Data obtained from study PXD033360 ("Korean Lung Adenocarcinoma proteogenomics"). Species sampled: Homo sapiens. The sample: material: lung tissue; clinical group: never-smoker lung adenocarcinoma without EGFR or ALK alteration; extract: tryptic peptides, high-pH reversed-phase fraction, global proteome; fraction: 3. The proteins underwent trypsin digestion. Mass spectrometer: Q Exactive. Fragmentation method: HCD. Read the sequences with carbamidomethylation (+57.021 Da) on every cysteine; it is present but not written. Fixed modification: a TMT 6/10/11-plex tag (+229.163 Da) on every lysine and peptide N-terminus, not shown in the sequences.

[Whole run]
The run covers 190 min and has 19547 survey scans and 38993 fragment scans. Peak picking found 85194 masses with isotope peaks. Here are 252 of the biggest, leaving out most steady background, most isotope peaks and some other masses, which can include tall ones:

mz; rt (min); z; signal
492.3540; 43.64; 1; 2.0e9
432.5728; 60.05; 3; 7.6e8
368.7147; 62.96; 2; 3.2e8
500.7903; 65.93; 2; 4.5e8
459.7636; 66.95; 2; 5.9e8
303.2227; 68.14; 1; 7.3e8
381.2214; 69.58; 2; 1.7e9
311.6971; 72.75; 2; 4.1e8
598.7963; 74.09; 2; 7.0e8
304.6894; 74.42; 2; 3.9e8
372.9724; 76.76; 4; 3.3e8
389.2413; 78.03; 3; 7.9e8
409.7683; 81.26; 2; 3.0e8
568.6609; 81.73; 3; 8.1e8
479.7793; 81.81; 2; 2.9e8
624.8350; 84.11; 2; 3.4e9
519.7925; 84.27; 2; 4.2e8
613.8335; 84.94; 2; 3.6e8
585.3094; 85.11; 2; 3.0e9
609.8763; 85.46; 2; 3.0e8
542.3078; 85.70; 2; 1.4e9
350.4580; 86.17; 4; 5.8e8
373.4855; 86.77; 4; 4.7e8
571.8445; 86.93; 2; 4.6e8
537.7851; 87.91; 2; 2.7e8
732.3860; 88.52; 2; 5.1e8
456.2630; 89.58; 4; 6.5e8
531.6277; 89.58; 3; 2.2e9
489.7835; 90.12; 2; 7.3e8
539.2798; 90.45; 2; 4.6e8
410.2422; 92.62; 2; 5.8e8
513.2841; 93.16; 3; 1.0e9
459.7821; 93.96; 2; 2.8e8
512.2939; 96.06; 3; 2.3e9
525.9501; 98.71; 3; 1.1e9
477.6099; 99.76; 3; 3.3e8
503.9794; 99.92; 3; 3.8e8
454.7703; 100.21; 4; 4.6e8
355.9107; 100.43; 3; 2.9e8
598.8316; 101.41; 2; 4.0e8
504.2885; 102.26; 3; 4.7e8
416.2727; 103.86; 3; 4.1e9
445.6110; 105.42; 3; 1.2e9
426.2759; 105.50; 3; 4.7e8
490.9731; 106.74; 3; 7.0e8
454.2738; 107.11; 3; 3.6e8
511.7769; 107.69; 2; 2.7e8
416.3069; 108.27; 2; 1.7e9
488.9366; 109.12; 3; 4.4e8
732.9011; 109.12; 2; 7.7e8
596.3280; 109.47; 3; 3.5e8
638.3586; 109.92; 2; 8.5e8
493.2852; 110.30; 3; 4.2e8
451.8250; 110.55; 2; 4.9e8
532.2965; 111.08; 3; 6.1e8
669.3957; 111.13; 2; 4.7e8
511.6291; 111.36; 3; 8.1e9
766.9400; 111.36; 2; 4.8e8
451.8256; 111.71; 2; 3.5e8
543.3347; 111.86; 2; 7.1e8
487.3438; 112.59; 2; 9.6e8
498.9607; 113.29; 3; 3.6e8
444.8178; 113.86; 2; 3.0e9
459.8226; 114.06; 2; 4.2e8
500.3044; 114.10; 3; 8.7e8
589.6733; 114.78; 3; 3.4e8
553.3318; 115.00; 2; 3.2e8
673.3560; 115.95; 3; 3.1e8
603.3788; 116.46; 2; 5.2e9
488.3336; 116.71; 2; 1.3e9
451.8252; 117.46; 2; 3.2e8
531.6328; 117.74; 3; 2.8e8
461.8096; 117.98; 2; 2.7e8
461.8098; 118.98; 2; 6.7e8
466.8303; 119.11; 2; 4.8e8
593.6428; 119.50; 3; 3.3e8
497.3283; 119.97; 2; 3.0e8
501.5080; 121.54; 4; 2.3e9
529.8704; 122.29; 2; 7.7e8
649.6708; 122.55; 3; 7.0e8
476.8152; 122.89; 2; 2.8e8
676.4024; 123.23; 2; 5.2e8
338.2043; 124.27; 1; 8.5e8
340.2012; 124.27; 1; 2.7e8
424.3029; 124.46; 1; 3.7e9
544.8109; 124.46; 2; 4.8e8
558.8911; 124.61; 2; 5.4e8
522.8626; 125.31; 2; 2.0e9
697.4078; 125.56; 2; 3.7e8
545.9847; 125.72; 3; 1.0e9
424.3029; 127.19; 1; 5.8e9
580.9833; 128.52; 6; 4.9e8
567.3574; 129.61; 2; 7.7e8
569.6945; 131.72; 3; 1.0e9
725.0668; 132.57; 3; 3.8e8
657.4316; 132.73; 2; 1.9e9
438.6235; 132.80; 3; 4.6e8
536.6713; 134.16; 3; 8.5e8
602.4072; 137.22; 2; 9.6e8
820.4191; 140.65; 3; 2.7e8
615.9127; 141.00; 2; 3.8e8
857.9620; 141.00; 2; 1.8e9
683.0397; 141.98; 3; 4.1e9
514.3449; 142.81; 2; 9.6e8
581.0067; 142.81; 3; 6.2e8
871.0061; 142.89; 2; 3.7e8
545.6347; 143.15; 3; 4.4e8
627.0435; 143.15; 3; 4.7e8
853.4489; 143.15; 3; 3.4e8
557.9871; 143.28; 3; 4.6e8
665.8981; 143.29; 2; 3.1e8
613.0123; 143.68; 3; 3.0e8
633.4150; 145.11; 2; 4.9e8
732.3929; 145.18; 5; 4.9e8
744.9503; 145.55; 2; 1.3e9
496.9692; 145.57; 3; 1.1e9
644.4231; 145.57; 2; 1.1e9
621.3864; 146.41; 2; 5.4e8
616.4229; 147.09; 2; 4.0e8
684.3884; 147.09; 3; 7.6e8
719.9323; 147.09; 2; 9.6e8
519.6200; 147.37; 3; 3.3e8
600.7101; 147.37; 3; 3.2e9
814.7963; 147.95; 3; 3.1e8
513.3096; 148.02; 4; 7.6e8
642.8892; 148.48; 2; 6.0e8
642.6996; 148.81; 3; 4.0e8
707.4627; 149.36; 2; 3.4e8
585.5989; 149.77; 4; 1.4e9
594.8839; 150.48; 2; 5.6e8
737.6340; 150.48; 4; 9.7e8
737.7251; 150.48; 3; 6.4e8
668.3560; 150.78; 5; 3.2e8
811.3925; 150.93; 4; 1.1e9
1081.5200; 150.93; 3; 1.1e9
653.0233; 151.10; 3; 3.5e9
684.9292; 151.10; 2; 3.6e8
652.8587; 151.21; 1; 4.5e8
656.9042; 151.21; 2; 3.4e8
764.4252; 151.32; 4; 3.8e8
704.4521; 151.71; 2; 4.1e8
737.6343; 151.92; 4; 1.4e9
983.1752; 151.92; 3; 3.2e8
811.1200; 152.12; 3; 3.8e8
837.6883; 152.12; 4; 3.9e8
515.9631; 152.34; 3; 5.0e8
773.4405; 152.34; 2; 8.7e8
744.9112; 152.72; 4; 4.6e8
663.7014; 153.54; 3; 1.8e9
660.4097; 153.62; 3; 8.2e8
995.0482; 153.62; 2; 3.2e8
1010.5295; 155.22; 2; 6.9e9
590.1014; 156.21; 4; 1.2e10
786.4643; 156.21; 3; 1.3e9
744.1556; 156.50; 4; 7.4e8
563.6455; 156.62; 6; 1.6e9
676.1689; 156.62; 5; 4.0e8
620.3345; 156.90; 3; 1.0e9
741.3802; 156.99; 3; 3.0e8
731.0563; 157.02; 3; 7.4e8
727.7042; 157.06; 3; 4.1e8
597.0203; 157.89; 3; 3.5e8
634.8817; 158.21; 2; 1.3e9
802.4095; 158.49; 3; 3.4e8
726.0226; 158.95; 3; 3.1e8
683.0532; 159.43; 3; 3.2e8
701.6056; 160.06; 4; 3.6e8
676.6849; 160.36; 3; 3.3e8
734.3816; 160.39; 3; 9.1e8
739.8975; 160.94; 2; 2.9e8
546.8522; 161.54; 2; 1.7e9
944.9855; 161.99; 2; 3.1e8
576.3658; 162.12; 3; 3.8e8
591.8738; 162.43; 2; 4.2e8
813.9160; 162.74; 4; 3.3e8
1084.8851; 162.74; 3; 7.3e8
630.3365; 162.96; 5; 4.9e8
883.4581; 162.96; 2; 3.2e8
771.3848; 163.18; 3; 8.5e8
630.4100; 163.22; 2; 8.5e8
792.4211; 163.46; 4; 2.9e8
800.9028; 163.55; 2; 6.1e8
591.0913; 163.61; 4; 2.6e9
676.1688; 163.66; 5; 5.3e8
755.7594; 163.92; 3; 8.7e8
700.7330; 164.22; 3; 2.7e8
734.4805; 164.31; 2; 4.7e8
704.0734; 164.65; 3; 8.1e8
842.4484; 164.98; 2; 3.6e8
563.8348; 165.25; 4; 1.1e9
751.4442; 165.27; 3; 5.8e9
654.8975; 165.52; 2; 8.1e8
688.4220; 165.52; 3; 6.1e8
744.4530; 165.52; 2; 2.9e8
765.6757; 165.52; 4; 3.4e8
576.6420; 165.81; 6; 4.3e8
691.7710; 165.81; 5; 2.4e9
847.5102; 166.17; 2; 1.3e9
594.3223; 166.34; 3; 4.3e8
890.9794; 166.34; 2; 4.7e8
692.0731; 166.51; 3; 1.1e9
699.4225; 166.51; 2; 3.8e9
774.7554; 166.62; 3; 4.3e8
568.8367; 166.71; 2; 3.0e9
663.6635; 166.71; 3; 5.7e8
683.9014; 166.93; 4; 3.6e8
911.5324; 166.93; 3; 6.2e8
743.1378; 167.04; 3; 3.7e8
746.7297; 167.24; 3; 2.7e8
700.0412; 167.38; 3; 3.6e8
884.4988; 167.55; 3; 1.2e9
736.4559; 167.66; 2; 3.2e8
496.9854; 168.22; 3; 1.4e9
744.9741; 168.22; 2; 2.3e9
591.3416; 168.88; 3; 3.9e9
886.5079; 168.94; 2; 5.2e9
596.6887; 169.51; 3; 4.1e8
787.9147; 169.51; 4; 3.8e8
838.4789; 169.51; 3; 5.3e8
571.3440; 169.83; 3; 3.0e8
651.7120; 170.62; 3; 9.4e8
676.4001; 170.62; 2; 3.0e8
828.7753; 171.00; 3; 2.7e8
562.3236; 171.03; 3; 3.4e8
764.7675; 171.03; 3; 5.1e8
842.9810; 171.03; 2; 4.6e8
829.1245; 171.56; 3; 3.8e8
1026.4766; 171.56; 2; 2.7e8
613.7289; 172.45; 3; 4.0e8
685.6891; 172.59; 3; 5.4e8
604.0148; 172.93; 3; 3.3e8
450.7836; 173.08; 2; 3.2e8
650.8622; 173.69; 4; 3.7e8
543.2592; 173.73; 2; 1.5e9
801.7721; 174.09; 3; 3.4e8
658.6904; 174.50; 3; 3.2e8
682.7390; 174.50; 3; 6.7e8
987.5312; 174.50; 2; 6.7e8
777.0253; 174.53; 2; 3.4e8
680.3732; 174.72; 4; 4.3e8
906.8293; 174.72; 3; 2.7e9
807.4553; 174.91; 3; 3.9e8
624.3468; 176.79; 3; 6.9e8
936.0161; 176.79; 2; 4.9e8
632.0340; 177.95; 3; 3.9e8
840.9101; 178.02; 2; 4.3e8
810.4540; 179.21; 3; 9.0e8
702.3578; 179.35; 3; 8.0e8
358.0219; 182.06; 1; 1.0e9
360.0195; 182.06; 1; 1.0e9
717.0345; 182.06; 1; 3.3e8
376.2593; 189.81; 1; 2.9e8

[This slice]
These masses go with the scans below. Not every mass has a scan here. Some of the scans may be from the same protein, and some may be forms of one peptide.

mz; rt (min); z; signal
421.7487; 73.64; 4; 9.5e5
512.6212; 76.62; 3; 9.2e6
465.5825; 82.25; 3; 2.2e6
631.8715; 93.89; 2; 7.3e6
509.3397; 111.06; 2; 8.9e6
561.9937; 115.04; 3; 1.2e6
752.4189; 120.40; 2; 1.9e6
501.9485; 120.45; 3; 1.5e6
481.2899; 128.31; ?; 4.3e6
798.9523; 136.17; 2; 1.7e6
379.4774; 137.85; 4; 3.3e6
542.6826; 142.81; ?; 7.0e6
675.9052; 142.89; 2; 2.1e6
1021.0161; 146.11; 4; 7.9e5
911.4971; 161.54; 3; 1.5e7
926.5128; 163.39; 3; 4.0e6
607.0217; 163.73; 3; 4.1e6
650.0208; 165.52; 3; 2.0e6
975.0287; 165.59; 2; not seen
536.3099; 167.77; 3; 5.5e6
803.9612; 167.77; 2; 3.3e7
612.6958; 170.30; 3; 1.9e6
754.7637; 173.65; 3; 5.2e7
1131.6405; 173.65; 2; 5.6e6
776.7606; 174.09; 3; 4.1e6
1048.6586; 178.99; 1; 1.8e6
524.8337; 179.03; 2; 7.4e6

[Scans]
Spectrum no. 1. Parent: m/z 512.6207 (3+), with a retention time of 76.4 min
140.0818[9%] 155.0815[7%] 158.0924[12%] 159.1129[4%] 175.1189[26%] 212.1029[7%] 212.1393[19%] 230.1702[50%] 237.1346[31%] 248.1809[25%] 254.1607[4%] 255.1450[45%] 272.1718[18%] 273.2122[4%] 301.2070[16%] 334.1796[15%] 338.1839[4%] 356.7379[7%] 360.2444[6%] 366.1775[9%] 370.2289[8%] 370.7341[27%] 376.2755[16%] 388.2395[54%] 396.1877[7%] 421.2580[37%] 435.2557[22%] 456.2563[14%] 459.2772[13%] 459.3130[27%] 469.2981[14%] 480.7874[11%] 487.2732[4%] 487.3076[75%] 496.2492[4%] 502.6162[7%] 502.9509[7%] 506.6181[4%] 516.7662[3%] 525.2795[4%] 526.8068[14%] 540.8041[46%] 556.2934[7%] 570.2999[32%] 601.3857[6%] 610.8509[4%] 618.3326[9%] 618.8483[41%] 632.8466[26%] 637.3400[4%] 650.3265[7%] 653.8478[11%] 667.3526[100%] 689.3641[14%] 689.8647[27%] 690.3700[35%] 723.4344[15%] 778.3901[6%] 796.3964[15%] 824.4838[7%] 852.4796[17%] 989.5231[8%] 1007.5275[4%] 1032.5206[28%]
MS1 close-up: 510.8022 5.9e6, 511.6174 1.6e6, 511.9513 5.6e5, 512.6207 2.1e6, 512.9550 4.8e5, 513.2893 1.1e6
Matched peaks: 175.1189: y1 | 272.1718: y2 | 456.2563: y4 | 570.2999: y6 | 667.3526: y7 | 334.1796: y7++ | 796.3964: y8 | 525.2795: y10++ | 618.3326: y12++ | 301.2070: b1 | 388.2395: b2 | 487.3076: b3 | 370.7341: b5++ | 435.2557: b6++ | 540.8041: b9++ | 632.8466: b11++ | 158.0924: y1-NH3 | 254.1607: y2-H2O | 255.1450: y2-NH3 | 496.2492: y5-NH3 | 650.3265: y7-NH3 | 778.3901: y8-H2O | 1032.5206: y10-NH3 | 516.7662: y10-NH3++ | 370.2289: b2-H2O | 469.2981: b3-H2O | 723.4344: b5-NH3 | 852.4796: b6-NH3 | 273.2122: a1 | 360.2444: a2 | 459.3130: a3 | 506.6181: parent-H2O+++ | 155.0815: PG internal | 212.1029: PGG internal | 396.1877: PGGPS internal | 230.1702: intact tag
Peptide matches: {"ASVPREPGGPSPR": "99%"}

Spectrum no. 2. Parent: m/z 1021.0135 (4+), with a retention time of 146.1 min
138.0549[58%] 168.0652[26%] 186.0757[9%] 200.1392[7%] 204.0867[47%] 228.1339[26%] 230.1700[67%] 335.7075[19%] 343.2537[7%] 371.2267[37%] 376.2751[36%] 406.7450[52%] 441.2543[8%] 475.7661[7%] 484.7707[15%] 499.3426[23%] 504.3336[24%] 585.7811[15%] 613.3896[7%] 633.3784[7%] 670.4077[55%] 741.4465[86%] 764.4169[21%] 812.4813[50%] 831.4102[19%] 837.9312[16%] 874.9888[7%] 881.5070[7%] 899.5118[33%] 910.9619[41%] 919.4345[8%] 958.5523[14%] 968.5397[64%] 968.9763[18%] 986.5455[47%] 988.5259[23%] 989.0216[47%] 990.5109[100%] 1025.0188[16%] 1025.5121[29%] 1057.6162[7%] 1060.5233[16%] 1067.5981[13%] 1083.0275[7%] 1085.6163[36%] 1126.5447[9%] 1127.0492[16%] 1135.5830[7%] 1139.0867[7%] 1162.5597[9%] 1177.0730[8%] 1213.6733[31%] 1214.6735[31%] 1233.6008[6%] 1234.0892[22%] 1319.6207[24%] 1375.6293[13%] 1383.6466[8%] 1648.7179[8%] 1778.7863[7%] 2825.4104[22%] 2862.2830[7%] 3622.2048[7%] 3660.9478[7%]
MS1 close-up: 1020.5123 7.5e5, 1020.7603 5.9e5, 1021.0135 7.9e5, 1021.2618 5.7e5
Matched peaks: 376.2751: y1 | 504.3336: y2 | 633.3784: y3 | 764.4169: y4 | 990.5109: y6 | 1162.5597: y8 | 910.9619: y14++ | 1025.0188: y16++ | 1233.6008: y20++ | 1319.6207: y22++ | 1383.6466: y23++ | 343.2537: b1 | 499.3426: b3 | 613.3896: b5 | 670.4077: b6 | 741.4465: b7 | 812.4813: b8 | 899.5118: b9 | 986.5455: b10 | 1085.6163: b11 | 1213.6733: b12 | 881.5070: b9-H2O | 968.5397: b10-H2O | 1067.5981: b11-H2O | 958.5523: a10 | 1057.6162: a11 | 200.1392: VQ-CO internal | 228.1339: VQ internal | 441.2543: VQRG internal | 230.1700: intact tag | 1025.5121: y16++ iso1 | 1214.6735: b12 iso1
Peptide matches: {"IGVGGGAASSVQVQGDNTSDLDFGAVQRGDPEMEQK at M+3": "98%"}

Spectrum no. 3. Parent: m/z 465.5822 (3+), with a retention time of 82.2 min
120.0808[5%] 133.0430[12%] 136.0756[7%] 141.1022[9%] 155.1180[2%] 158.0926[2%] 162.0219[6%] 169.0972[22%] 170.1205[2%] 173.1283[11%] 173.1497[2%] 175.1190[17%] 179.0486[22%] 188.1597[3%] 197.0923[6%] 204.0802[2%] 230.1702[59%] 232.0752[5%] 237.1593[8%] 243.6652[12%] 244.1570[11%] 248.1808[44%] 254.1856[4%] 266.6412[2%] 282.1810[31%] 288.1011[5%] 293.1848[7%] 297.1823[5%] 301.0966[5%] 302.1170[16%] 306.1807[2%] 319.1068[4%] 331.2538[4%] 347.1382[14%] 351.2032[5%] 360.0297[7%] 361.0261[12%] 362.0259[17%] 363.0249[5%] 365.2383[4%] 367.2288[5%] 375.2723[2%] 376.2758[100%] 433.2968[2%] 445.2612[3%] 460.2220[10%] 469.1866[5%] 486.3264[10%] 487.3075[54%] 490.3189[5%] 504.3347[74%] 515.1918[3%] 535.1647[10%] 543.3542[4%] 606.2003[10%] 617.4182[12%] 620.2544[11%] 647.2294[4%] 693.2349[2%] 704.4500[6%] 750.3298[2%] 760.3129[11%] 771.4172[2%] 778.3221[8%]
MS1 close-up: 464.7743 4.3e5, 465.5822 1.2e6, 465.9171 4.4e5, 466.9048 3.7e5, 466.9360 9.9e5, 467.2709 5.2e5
Matched peaks: no ion series assigned
Peptide matches: unidentified

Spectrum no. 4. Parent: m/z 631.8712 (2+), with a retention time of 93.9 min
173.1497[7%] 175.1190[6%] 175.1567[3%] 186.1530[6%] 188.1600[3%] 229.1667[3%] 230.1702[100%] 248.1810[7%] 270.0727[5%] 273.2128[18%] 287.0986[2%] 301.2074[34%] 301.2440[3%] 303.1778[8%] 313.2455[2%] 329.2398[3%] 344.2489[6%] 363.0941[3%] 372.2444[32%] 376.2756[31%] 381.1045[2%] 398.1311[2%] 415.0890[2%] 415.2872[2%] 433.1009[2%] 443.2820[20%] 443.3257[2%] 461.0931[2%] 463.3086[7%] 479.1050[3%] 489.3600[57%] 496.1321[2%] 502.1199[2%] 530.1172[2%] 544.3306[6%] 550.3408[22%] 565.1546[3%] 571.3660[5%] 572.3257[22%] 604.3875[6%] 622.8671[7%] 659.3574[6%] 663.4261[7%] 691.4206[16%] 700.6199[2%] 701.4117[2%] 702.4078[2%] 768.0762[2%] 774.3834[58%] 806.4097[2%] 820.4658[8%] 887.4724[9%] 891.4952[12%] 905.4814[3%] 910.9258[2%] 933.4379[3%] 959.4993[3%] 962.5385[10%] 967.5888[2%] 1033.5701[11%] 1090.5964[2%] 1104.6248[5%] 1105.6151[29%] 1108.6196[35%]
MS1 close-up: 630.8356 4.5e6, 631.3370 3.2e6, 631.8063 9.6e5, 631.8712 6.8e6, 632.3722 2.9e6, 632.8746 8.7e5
Matched peaks: 376.2756: y1 | 489.3600: y2 | 604.3875: y3 | 691.4206: y4 | 820.4658: y5 | 891.4952: y6 | 962.5385: y7 | 301.2074: b1 | 372.2444: b2 | 443.2820: b3 | 572.3257: b4 | 659.3574: b5 | 774.3834: b6 | 887.4724: b7 | 273.2128: a1 | 344.2489: a2 | 415.2872: a3 | 544.3306: a4 | 622.8671: parent-H2O++ | 230.1702: intact tag
Peptide matches: {"AAAESDLK": "99%"}

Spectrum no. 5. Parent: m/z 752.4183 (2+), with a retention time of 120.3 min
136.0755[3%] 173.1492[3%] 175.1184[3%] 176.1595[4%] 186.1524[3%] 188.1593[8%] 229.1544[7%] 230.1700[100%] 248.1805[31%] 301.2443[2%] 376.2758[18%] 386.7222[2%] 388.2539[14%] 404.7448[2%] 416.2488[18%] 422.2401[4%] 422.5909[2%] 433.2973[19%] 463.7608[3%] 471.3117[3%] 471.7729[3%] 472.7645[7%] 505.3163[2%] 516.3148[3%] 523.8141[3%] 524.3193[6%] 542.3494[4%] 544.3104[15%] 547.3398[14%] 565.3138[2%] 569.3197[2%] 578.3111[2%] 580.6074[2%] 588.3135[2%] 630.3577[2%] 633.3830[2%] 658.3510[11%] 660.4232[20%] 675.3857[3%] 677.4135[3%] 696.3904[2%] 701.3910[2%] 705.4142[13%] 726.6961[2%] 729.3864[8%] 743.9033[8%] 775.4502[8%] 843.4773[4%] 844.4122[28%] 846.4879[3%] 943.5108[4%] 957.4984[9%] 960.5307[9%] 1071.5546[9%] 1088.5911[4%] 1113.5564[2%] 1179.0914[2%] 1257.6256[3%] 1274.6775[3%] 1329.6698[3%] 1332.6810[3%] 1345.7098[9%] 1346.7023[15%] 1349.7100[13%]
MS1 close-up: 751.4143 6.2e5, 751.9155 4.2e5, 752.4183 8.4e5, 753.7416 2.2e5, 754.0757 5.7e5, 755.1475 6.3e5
Matched peaks: 376.2758: y1 | 433.2973: y2 | 547.3398: y3 | 660.4232: y4 | 775.4502: y5 | 846.4879: y6 | 960.5307: y7 | 1088.5911: y8 | 416.2488: b1 | 544.3104: b2 | 658.3510: b3 | 729.3864: b4 | 844.4122: b5 | 957.4984: b6 | 943.5108: y7-NH3 | 388.2539: a1 | 516.3148: a2 | 630.3577: a3 | 701.3910: a4 | 743.9033: parent-NH3++ | 230.1700: intact tag
Peptide matches: {"WQNADLNGK": "99%"}

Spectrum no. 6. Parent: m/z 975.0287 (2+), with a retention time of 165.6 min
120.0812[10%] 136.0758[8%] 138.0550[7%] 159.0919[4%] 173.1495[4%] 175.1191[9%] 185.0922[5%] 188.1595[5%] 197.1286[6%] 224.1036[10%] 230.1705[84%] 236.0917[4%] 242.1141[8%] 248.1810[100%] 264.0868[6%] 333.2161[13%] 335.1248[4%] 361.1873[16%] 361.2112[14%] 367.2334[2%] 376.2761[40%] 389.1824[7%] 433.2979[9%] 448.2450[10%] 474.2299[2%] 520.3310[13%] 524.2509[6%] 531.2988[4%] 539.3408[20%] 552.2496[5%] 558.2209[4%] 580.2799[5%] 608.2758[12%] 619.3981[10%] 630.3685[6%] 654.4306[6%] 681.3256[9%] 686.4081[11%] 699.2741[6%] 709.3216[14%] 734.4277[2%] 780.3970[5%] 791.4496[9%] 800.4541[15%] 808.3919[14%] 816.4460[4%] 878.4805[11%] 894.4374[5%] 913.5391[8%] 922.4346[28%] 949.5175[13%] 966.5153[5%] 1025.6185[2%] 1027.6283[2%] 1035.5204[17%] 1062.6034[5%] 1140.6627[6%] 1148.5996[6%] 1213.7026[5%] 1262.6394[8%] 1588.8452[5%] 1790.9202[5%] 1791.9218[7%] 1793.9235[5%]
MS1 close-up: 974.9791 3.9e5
Matched peaks: 376.2761: y1 | 539.3408: y2 | 686.4081: y3 | 800.4541: y4 | 913.5391: y5 | 1140.6627: y7 | 361.2112: b1 | 448.2450: b2 | 608.2758: b3 | 709.3216: b4 | 808.3919: b5 | 922.4346: b6 | 1035.5204: b7 | 1148.5996: b8 | 1262.6394: b9 | 333.2161: a1 | 580.2799: a3 | 681.3256: a4 | 780.3970: a5 | 894.4374: a6 | 120.0812: immonium F | 136.0758: immonium Y | 230.1705: intact tag
Peptide matches: {"MSCTVNLLNFYK at M+1": "99%"}

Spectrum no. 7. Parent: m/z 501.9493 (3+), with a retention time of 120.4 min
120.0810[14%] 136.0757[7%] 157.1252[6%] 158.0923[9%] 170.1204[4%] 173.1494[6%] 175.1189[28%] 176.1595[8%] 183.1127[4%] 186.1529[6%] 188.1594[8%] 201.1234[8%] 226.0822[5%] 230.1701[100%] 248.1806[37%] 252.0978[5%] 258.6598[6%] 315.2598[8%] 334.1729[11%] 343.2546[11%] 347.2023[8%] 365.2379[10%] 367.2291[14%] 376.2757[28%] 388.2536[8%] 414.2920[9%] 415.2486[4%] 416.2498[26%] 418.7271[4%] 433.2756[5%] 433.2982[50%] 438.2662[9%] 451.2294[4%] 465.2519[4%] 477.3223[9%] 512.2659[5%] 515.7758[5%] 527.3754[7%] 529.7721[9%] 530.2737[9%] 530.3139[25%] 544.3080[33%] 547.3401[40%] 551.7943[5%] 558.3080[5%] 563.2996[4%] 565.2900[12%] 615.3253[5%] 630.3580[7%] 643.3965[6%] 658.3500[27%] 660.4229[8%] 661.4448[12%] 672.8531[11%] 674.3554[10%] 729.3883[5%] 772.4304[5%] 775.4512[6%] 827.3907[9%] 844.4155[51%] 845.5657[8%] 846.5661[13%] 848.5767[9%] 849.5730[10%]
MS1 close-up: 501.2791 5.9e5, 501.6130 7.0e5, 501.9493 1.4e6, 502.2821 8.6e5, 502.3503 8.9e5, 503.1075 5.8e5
The same neutral mass as scan 5, at another charge and at about the same time. Shared peaks include that scan's b3, b4, b5, y1, y2, y3, y4 and y5.
Matched peaks: 376.2757: y1 | 433.2982: y2 | 547.3401: y3 | 660.4229: y4 | 775.4512: y5 | 416.2498: b1 | 544.3080: b2 | 658.3500: b3 | 729.3883: b4 | 844.4155: b5 | 530.3139: y3-NH3 | 643.3965: y4-NH3 | 827.3907: b5-NH3 | 388.2536: a1 | 630.3580: a3 | 230.1701: intact tag
Peptide matches: {"WQNADLNGK": "99%"}

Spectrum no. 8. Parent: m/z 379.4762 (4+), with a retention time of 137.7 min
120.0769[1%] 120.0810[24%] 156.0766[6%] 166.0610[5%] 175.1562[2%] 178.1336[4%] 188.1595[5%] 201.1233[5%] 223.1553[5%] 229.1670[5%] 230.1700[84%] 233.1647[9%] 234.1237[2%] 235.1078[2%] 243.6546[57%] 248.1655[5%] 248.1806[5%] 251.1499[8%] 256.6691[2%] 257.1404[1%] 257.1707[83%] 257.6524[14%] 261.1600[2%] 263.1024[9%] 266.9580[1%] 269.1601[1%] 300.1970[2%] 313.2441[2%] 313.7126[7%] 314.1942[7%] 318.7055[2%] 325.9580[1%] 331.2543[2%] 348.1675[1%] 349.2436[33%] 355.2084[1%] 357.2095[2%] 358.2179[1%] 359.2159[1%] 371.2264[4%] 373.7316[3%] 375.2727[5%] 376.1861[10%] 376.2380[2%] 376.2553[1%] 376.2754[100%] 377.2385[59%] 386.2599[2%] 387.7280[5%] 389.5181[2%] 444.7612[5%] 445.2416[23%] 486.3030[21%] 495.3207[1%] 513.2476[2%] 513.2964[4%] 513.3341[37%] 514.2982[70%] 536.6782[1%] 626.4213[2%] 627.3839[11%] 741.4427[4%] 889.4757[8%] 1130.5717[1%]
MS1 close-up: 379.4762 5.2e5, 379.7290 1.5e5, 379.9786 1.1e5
Matched peaks: 376.2754: y1 | 513.3341: y2 | 257.1707: y2++ | 626.4213: y3 | 313.7126: y3++ | 741.4427: y4 | 371.2264: y4++ | 444.7612: y5++ | 377.2385: b1 | 514.2982: b2 | 257.6524: b2++ | 627.3839: b3 | 314.1942: b3++ | 387.7280: b4++ | 889.4757: b5 | 445.2416: b5++ | 495.3207: y2-H2O | 349.2436: a1 | 486.3030: a2 | 223.1553: HL-CO internal | 233.1647: LF-CO internal | 235.1078: FD-CO internal | 251.1499: HL internal | 261.1600: LF internal | 263.1024: FD internal | 376.1861: LFD internal | 513.2476: HLFD internal | 120.0810: immonium F | 230.1700: intact tag
Peptide matches: {"FHLFDIHK": "99%"}

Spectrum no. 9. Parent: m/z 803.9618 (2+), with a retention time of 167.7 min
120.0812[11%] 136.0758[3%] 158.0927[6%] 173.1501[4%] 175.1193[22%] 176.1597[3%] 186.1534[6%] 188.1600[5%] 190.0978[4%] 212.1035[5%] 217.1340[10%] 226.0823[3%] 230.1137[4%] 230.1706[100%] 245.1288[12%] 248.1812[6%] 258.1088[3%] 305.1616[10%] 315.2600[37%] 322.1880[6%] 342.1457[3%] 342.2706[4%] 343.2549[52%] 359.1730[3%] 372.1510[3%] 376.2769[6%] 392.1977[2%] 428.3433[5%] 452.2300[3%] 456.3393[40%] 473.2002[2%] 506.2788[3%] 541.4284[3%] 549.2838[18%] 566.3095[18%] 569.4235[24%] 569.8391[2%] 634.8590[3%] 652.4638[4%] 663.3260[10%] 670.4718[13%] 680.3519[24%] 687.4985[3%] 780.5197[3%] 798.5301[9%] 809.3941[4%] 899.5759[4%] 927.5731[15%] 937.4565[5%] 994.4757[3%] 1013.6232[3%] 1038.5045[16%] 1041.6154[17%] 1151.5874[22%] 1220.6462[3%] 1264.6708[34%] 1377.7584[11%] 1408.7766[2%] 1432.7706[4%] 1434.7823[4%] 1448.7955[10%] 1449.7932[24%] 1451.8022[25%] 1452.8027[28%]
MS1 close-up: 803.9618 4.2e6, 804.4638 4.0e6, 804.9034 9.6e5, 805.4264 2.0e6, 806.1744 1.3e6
Matched peaks: 175.1193: y1 | 322.1880: y2 | 566.3095: y4 | 680.3519: y5 | 809.3941: y6 | 937.4565: y7 | 1038.5045: y8 | 1151.5874: y9 | 1264.6708: y10 | 343.2549: b1 | 456.3393: b2 | 569.4235: b3 | 670.4718: b4 | 798.5301: b5 | 927.5731: b6 | 1041.6154: b7 | 158.0927: y1-NH3 | 305.1616: y2-NH3 | 452.2300: y3-NH3 | 549.2838: y4-NH3 | 663.3260: y5-NH3 | 652.4638: b4-H2O | 780.5197: b5-H2O | 315.2600: a1 | 428.3433: a2 | 541.4284: a3 | 899.5759: a6 | 1013.6232: a7 | 212.1035: NP internal | 217.1340: PF-CO internal | 230.1137: TQ internal | 245.1288: PF internal | 258.1088: QE internal | 359.1730: NPF internal | 372.1510: QEN internal | 392.1977: PFF internal | 473.2002: TQEN internal | 120.0812: immonium F | 230.1706: intact tag
Peptide matches: {"ILLTQENPFFR": "99%"}

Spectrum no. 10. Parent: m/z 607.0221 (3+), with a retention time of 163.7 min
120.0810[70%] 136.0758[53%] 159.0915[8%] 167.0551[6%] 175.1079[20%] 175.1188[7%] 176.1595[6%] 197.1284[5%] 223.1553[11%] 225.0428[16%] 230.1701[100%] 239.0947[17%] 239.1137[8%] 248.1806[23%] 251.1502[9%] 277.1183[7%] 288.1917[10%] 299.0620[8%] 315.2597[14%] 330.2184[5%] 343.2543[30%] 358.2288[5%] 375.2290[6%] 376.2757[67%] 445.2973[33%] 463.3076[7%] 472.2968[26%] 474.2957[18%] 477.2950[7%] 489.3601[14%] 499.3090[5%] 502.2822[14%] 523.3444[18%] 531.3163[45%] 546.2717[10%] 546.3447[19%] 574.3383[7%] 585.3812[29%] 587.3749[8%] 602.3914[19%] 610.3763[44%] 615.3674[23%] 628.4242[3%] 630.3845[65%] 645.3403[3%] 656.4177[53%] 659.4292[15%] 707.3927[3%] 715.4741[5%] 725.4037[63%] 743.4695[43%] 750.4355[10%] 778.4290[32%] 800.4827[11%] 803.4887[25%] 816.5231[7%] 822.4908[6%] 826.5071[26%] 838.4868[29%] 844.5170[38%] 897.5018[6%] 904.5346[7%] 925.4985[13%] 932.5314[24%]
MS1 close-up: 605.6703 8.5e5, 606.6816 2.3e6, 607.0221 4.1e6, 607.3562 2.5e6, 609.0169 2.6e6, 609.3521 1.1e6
Matched peaks: 376.2757: y1 | 523.3444: y2 | 610.3763: y3 | 725.4037: y4 | 838.4868: y5 | 343.2543: b1 | 474.2957: b2 | 531.3163: b3 | 630.3845: b4 | 743.4695: b5 | 844.5170: b6 | 707.3927: y4-H2O | 826.5071: b6-H2O | 315.2597: a1 | 602.3914: a4 | 715.4741: a5 | 816.5231: a6 | 223.1553: HL-CO internal | 239.1137: TH internal | 251.1502: HL internal | 120.0810: immonium F | 230.1701: intact tag
Peptide matches: {"IMGVLTHLDSFK": "99%"}

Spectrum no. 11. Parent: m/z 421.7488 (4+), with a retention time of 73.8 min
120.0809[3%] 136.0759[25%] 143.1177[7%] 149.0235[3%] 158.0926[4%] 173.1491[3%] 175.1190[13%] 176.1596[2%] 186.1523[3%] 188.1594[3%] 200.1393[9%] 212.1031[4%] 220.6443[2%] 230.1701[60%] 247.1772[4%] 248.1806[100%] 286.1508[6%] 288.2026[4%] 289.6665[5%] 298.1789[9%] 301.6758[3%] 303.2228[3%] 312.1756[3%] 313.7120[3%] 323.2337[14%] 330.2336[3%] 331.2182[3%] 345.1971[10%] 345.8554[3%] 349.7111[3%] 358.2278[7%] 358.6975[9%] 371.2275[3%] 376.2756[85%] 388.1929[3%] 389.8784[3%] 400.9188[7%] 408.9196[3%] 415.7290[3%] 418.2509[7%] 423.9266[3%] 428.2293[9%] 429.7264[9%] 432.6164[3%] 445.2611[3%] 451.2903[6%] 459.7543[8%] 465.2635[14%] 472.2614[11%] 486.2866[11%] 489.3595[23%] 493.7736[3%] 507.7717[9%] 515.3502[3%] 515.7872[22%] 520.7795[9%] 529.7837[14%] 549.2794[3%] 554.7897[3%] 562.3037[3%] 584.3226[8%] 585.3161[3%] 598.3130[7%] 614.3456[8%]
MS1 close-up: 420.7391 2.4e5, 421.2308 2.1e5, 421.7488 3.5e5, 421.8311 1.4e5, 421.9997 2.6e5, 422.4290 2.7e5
Matched peaks: 376.2756: y1 | 489.3595: y2 | 313.7120: y3++ | 445.2611: b2 | 349.7111: b4++ | 429.7264: b5++ | 529.7837: b7++ | 598.3130: b8++ | 428.2293: b2-NH3 | 520.7795: b7-H2O++ | 230.1701: intact tag
Peptide matches: {"SQRPCVTHIK": "98%"}

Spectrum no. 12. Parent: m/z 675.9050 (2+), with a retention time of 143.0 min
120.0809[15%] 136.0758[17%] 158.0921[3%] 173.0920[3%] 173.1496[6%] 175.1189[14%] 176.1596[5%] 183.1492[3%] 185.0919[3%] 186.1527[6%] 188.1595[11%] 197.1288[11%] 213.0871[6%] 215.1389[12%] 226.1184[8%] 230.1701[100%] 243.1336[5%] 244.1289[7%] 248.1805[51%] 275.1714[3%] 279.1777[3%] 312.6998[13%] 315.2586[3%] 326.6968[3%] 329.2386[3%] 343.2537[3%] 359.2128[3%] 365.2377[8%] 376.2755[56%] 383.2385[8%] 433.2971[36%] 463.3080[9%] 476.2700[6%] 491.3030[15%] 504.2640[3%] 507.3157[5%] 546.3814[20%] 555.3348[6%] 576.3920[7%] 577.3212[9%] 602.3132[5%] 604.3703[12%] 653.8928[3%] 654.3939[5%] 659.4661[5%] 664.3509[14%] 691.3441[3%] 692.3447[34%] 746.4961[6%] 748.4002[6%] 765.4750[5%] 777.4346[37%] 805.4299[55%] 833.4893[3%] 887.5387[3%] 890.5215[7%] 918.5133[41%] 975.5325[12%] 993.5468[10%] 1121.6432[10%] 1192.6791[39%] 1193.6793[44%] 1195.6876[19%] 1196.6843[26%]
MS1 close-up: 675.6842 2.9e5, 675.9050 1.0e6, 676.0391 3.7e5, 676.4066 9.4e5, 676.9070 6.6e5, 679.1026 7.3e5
Matched peaks: 376.2755: y1 | 433.2971: y2 | 546.3814: y3 | 659.4661: y4 | 577.3212: b3 | 692.3447: b4 | 805.4299: b5 | 918.5133: b6 | 975.5325: b7 | 664.3509: a4 | 777.4346: a5 | 890.5215: a6 | 230.1701: intact tag
Peptide matches: {"SLM[Oxidation]DIIGK": "50%"}

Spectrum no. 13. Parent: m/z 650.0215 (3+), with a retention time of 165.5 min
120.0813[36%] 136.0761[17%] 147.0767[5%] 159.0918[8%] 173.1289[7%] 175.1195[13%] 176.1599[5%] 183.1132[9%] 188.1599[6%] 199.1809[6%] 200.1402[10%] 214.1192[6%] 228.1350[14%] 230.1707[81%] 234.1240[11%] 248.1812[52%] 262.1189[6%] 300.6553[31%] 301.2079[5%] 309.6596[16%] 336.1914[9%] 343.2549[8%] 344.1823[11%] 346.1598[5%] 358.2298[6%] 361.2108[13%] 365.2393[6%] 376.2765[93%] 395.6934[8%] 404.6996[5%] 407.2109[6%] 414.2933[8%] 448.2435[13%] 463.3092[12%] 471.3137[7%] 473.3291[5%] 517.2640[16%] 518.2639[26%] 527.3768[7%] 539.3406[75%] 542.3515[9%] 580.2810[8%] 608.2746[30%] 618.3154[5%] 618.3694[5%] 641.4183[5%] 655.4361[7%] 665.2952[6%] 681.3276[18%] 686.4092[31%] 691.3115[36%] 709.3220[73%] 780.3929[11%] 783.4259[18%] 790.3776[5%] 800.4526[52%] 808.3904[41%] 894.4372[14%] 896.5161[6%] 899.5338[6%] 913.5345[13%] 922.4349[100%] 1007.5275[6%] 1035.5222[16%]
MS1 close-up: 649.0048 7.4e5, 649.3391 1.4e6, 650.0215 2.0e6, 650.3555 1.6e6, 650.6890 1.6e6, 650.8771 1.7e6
Matched peaks: 376.2765: y1 | 539.3406: y2 | 686.4092: y3 | 800.4526: y4 | 913.5345: y5 | 361.2108: b1 | 448.2435: b2 | 608.2746: b3 | 709.3220: b4 | 808.3904: b5 | 922.4349: b6 | 1035.5222: b7 | 783.4259: y4-NH3 | 896.5161: y5-NH3 | 691.3115: b4-H2O | 790.3776: b5-H2O | 580.2810: a3 | 681.3276: a4 | 780.3929: a5 | 894.4372: a6 | 1007.5275: a7 | 200.1402: NL-CO internal | 214.1192: VN internal | 228.1350: NL internal | 234.1240: NF-CO internal | 262.1189: NF internal | 120.0813: immonium F | 136.0761: immonium Y | 230.1707: intact tag
Peptide matches: {"MSCTVNLLNFYK": "99%"}

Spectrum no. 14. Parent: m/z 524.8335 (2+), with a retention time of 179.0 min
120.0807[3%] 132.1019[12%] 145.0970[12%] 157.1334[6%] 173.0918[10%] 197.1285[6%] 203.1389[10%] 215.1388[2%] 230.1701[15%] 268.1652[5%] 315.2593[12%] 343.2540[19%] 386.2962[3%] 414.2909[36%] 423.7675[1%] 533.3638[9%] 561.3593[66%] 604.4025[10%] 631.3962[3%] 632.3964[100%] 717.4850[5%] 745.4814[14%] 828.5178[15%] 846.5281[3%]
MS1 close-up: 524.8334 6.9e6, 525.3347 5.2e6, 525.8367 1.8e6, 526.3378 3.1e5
Matched peaks: 132.1019: y1 | 203.1389: y2 | 343.2540: b1 | 414.2909: b2 | 561.3593: b3 | 632.3964: b4 | 745.4814: b5 | 846.5281: b6 | 828.5178: b6-H2O | 315.2593: a1 | 386.2962: a2 | 533.3638: a3 | 604.4025: a4 | 717.4850: a5 | 145.0970: TA-CO internal | 173.0918: TA internal | 197.1285: IT-H2O internal | 215.1388: IT internal | 120.0807: immonium F | 230.1701: intact tag
Peptide matches: {"IAFAITAI": "99%"}

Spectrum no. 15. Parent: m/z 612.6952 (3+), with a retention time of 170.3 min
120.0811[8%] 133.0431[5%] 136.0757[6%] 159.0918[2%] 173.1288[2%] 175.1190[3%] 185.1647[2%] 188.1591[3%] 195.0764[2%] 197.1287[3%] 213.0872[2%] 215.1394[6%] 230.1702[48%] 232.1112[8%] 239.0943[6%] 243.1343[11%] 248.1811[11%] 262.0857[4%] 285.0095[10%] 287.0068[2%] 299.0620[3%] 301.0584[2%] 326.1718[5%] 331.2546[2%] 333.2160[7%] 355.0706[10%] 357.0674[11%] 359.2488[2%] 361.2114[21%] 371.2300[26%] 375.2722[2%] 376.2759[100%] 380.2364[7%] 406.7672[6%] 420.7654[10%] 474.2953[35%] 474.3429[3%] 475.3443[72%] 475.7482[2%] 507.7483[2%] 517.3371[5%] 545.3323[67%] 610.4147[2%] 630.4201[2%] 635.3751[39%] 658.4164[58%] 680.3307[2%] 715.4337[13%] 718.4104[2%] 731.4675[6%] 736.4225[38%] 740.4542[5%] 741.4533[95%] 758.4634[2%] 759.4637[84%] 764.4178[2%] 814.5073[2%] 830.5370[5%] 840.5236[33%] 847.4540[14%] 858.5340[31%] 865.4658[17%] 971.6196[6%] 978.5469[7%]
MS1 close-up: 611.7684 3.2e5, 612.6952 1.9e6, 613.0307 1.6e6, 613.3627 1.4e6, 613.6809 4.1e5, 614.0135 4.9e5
Matched peaks: 376.2759: y1 | 475.3443: y2 | 635.3751: y3 | 736.4225: y4 | 865.4658: y5 | 978.5469: y6 | 361.2114: b1 | 474.2953: b2 | 545.3323: b3 | 658.4164: b4 | 759.4637: b5 | 858.5340: b6 | 971.6196: b7 | 359.2488: y1-NH3 | 718.4104: y4-H2O | 847.4540: y5-H2O | 741.4533: b5-H2O | 840.5236: b6-H2O | 333.2160: a1 | 517.3371: a3 | 630.4201: a4 | 731.4675: a5 | 830.5370: a6 | 197.1287: LT-H2O internal | 215.1394: LT internal | 243.1343: LE internal | 262.0857: TC internal | 133.0431: immonium C(cam) | 230.1702: intact tag
Peptide matches: {"MLALTVLETCVK": "99%"}

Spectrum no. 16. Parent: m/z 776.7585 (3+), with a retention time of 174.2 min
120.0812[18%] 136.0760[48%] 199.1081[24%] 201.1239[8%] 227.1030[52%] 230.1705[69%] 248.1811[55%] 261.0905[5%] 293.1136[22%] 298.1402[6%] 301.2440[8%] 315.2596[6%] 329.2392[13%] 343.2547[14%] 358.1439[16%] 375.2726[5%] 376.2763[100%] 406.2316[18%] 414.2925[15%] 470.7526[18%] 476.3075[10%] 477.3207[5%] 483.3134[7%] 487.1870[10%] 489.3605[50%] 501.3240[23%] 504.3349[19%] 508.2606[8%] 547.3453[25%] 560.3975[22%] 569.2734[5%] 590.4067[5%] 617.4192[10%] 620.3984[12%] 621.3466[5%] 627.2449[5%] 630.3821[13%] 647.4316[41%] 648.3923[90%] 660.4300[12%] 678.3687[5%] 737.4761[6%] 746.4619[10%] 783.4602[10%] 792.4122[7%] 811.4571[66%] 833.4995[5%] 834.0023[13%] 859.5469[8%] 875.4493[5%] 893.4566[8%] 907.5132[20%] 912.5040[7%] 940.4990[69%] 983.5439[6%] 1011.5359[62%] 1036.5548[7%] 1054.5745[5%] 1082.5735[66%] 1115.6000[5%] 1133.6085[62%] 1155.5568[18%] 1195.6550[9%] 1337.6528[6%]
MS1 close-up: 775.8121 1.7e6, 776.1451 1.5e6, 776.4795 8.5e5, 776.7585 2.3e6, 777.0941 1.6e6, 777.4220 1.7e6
Matched peaks: 376.2763: y1 | 489.3605: y2 | 560.3975: y3 | 647.4316: y4 | 907.5132: y6 | 1036.5548: y7 | 1133.6085: y8 | 343.2547: b1 | 414.2925: b2 | 501.3240: b3 | 648.3923: b4 | 811.4571: b5 | 940.4990: b6 | 1011.5359: b7 | 1082.5735: b8 | 1195.6550: b9 | 1115.6000: y8-H2O | 483.3134: b3-H2O | 630.3821: b4-H2O | 315.2596: a1 | 620.3984: a4 | 783.4602: a5 | 912.5040: a6 | 983.5439: a7 | 1054.5745: a8 | 199.1081: PE-CO internal | 227.1030: PE internal | 261.0905: EM internal | 293.1136: YE internal | 358.1439: PEM internal | 487.1870: PEME internal | 120.0812: immonium F | 136.0760: immonium Y | 230.1705: intact tag
Peptide matches: {"LASFYEAAIPEMESAIK": "99%"}

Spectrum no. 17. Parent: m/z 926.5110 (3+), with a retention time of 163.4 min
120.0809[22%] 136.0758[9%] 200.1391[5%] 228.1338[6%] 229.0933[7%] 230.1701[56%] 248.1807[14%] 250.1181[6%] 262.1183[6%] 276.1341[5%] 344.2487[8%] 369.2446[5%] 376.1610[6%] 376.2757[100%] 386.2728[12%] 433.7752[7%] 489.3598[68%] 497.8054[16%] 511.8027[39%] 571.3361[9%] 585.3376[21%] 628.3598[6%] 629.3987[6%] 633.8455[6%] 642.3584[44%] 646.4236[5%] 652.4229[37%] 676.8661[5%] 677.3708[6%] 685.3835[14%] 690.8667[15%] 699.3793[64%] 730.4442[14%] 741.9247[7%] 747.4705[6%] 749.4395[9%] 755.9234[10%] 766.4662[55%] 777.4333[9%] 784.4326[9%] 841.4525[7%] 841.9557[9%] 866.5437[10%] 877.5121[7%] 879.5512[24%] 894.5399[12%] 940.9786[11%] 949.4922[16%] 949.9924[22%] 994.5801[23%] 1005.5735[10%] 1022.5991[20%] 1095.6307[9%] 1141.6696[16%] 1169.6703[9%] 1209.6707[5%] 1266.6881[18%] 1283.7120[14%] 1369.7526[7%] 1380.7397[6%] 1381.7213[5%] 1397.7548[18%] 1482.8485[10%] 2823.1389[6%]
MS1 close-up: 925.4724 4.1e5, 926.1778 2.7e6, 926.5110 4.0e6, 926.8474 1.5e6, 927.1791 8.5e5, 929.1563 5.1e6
Matched peaks: 376.2757: y1 | 489.3598: y2 | 652.4229: y3 | 766.4662: y4 | 879.5512: y5 | 994.5801: y6 | 1095.6307: y7 | 1209.6707: y8 | 1266.6881: y9 | 633.8455: y9++ | 386.2728: b1 | 646.4236: b3 | 747.4705: b4 | 894.5399: b5 | 1022.5991: b6 | 511.8027: b6++ | 1169.6703: b7 | 585.3376: b7++ | 1283.7120: b8 | 642.3584: b8++ | 1397.7548: b9 | 699.3793: b9++ | 755.9234: b10++ | 784.4326: b11++ | 841.4525: b12++ | 949.4922: b14++ | 749.4395: y4-NH3 | 629.3987: b3-NH3 | 730.4442: b4-NH3 | 877.5121: b5-NH3 | 1005.5735: b6-NH3 | 690.8667: b9-NH3++ | 940.9786: b14-NH3++ | 866.5437: a5 | 1141.6696: a7 | 1369.7526: a9 | 200.1391: NL-CO internal | 228.1338: NL internal | 229.0933: NN internal | 262.1183: FN internal | 276.1341: FQ internal | 376.1610: FNN internal | 120.0809: immonium F | 136.0758: immonium Y | 230.1701: intact tag | 841.9557: b12++ iso1 | 949.9924: b14++ iso1
Peptide matches: {"RLFTFQFNNLGNTDINYIK at M+1": "99%"}

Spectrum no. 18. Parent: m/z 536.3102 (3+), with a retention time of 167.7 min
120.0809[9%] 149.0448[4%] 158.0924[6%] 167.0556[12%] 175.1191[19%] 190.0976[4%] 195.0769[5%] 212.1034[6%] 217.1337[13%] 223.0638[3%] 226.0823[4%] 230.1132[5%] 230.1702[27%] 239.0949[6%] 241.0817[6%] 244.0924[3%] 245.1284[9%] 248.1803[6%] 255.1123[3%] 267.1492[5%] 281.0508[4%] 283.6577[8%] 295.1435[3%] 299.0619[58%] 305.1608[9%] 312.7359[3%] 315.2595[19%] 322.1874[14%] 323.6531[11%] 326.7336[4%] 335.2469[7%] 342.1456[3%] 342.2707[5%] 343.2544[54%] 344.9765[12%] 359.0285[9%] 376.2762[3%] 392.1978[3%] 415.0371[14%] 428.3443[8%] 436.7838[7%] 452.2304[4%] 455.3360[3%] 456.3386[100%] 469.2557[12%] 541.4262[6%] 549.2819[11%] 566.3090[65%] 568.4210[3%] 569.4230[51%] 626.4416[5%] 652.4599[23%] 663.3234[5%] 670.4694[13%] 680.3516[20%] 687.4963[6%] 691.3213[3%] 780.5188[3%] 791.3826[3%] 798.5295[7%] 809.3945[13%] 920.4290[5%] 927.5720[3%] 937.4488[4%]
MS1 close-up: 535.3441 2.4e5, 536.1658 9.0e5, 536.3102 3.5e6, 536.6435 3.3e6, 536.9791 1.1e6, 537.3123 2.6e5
The same neutral mass as scan 9, at another charge and at about the same time. The peaks in common include that scan's b5, b6, y1, y2, y4, y5, y6 and y7.
Matched peaks: 175.1191: y1 | 322.1874: y2 | 469.2557: y3 | 566.3090: y4 | 283.6577: y4++ | 680.3516: y5 | 809.3945: y6 | 937.4488: y7 | 343.2544: b1 | 456.3386: b2 | 569.4230: b3 | 670.4694: b4 | 798.5295: b5 | 927.5720: b6 | 158.0924: y1-NH3 | 305.1608: y2-NH3 | 452.2304: y3-NH3 | 549.2819: y4-NH3 | 663.3234: y5-NH3 | 791.3826: y6-H2O | 920.4290: y7-NH3 | 652.4599: b4-H2O | 780.5188: b5-H2O | 315.2595: a1 | 428.3443: a2 | 541.4262: a3 | 212.1034: NP internal | 217.1337: PF-CO internal | 226.0823: EN-H2O internal | 230.1132: TQ internal | 244.0924: EN internal | 245.1284: PF internal | 267.1492: FF-CO internal | 295.1435: FF internal | 392.1978: PFF internal | 120.0809: immonium F | 230.1702: intact tag
Peptide matches: {"ILLTQENPFFR": "99%"}

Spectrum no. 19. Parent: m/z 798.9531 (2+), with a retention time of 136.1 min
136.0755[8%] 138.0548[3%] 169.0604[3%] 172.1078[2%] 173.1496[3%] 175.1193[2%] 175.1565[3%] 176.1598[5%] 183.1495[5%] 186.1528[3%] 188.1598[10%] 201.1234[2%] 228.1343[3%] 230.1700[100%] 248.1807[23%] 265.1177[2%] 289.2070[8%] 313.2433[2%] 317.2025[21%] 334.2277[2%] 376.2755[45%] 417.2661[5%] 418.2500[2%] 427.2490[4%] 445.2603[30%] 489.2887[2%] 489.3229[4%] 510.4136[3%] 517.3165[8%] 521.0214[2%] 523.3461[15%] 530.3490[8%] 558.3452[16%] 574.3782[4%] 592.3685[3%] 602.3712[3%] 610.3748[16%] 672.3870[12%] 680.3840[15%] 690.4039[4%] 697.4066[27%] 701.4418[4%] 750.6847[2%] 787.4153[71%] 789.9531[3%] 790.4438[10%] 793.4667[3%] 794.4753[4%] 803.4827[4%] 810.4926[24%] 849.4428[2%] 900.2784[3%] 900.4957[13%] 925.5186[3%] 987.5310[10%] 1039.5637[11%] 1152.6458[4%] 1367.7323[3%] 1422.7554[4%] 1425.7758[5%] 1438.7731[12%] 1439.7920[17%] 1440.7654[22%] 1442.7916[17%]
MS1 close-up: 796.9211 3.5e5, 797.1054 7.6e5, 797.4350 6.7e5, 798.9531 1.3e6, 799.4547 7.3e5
Matched peaks: 376.2755: y1 | 523.3461: y2 | 610.3748: y3 | 697.4066: y4 | 810.4926: y5 | 925.5186: y6 | 1039.5637: y7 | 1152.6458: y8 | 317.2025: b1 | 445.2603: b2 | 558.3452: b3 | 672.3870: b4 | 787.4153: b5 | 900.4957: b6 | 987.5310: b7 | 592.3685: y3-H2O | 680.3840: y4-NH3 | 793.4667: y5-NH3 | 427.2490: b2-H2O | 289.2070: a1 | 417.2661: a2 | 530.3490: a3 | 789.9531: parent-H2O++ | 790.4438: parent-NH3++ | 201.1234: IS internal | 228.1343: LN internal | 230.1700: intact tag
Peptide matches: {"SQLNDISSFK": "99%"}

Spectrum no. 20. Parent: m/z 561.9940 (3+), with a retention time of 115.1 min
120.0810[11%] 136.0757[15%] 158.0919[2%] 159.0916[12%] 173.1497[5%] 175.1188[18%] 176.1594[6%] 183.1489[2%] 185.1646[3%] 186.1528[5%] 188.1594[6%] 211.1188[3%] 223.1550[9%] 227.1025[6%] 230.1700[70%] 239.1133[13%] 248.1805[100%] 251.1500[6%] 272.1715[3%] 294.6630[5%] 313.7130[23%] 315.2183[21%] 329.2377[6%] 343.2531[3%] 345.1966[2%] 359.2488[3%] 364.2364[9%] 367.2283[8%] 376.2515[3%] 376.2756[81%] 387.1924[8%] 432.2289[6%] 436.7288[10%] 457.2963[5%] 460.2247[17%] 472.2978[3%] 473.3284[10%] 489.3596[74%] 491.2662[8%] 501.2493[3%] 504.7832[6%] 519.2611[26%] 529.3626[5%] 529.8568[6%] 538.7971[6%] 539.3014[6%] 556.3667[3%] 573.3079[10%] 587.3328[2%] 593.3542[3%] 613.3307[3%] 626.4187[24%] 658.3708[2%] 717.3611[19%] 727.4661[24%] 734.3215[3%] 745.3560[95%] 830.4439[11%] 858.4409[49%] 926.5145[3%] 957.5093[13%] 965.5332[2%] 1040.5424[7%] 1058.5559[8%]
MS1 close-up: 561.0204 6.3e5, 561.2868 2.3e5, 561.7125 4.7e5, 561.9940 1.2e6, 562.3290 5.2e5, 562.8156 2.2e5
Same neutral mass as scan 11, in a different charge state, but 41 min later. Recurring here: that scan's y1, y2 and y3++.
Matched peaks: 376.2756: y1 | 489.3596: y2 | 626.4187: y3 | 313.7130: y3++ | 727.4661: y4 | 364.2364: y4++ | 858.4409: b5 | 957.5093: b6 | 1058.5559: b7 | 359.2488: y1-NH3 | 1040.5424: b7-H2O | 230.1700: intact tag
Peptide matches: {"SQRPCVTHIK": "98%"}

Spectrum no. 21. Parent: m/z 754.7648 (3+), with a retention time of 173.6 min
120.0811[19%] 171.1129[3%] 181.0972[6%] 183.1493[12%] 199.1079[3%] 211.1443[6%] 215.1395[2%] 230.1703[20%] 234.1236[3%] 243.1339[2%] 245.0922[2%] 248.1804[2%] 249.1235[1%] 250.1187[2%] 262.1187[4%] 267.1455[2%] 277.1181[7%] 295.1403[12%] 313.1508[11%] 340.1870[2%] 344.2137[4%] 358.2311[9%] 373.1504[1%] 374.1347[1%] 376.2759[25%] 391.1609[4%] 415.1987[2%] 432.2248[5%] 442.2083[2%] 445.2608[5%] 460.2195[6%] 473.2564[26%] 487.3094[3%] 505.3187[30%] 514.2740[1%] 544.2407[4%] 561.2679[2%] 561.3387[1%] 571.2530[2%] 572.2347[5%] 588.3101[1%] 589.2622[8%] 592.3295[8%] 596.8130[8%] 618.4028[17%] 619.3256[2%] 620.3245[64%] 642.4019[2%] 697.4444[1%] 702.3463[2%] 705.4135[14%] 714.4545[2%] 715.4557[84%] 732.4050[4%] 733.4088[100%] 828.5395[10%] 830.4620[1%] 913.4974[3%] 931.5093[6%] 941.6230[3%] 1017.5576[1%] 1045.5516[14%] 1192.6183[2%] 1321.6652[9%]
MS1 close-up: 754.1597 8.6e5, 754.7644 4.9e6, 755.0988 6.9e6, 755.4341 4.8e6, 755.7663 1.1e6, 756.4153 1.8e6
Matched peaks: 376.2759: y1 | 505.3187: y2 | 618.4028: y3 | 715.4557: y4 | 358.2311: y4++ | 828.5395: y5 | 941.6230: y6 | 344.2137: b1 | 473.2564: b2 | 620.3245: b3 | 733.4088: b4 | 830.4620: b5 | 931.5093: b6 | 1045.5516: b7 | 1192.6183: b8 | 1321.6652: b9 | 487.3094: y2-H2O | 697.4444: y4-H2O | 913.4974: b6-H2O | 445.2608: a2 | 592.3295: a3 | 705.4135: a4 | 1017.5576: a7 | 171.1129: PT-CO internal | 181.0972: PT-H2O internal | 183.1493: IP-CO internal | 199.1079: PT internal | 211.1443: IP internal | 215.1395: EI-CO internal | 234.1236: NF-CO internal | 243.1339: EI internal | 249.1235: EF-CO internal | 262.1187: NF internal | 277.1181: EF internal | 295.1403: PTN-H2O internal | 313.1508: PTN internal | 340.1870: PLE internal | 373.1504: NFE-H2O internal | 391.1609: NFE internal | 460.2195: PTNF internal | 589.2622: PTNFE internal | 702.3463: PTNFEI internal | 120.0811: immonium F | 230.1703: intact tag
Peptide matches: {"NEFIPTNFEILPLEK": "99%"}

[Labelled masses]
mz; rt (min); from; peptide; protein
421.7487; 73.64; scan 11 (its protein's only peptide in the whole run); SQRPCVTHIK; KLF5 (rests on one peptide)
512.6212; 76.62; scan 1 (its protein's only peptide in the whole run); ASVPREPGGPSPR; PFAS (rests on one peptide)
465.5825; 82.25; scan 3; no label; -
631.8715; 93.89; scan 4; AAAESDLK; DOCK2
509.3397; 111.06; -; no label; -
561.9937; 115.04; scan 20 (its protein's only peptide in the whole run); SQRPCVTHIK; KLF5 (rests on one peptide)
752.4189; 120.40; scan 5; WQNADLNGK; IDE
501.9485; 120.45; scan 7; WQNADLNGK; IDE
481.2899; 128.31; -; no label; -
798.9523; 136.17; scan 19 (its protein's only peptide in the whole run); SQLNDISSFK; DCUN1D5 (rests on one peptide)
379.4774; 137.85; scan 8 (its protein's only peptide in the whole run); FHLFDIHK; POMK (rests on one peptide)
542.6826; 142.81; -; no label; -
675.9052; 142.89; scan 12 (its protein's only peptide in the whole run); SLM[Oxidation]DIIGK (only a guess); MYO16, if the peptide is right (rests on one peptide)
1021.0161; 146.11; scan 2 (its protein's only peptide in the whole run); IGVGGGAASSVQVQGDNTSDLDFGAVQRGDPEMEQK at M+3; PFAS (rests on one peptide)
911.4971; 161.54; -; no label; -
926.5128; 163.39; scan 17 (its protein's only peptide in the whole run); RLFTFQFNNLGNTDINYIK at M+1; USP15 (rests on one peptide)
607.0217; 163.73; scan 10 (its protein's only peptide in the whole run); IMGVLTHLDSFK; BMS1 (rests on one peptide)
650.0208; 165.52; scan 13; MSCTVNLLNFYK; DOCK2
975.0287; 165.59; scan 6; MSCTVNLLNFYK at M+1; DOCK2
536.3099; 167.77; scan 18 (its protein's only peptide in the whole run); ILLTQENPFFR; NSUN2 (rests on one peptide)
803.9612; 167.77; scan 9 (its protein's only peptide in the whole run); ILLTQENPFFR; NSUN2 (rests on one peptide)
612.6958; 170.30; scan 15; MLALTVLETCVK; TOM1L2 (or a close relative)
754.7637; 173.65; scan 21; NEFIPTNFEILPLEK; IDE
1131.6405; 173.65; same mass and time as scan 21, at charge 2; NEFIPTNFEILPLEK; IDE
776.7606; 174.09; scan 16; LASFYEAAIPEMESAIK; ASCC2
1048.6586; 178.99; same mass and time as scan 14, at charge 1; IAFAITAI; RPS18
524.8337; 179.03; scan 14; IAFAITAI; RPS18

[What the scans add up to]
- Scans 1 and 2: 2 peptides of Phosphoribosylformylglycinamidine synthase (PFAS, O15067). These scans cover residues 459-494 and 1052-1064 of its 1338 residues.
- Scans 4, 6 and 13: 2 peptides of Dedicator of cytokinesis protein 2 (DOCK2, Q92608). These scans cover residues 1201-1212 and 1714-1721 of its 1830 residues.
- Scans 5, 7 and 21: 2 peptides of Insulin-degrading enzyme (IDE, P14735). These scans cover residues 513-521 and 528-542 of its 1019 residues.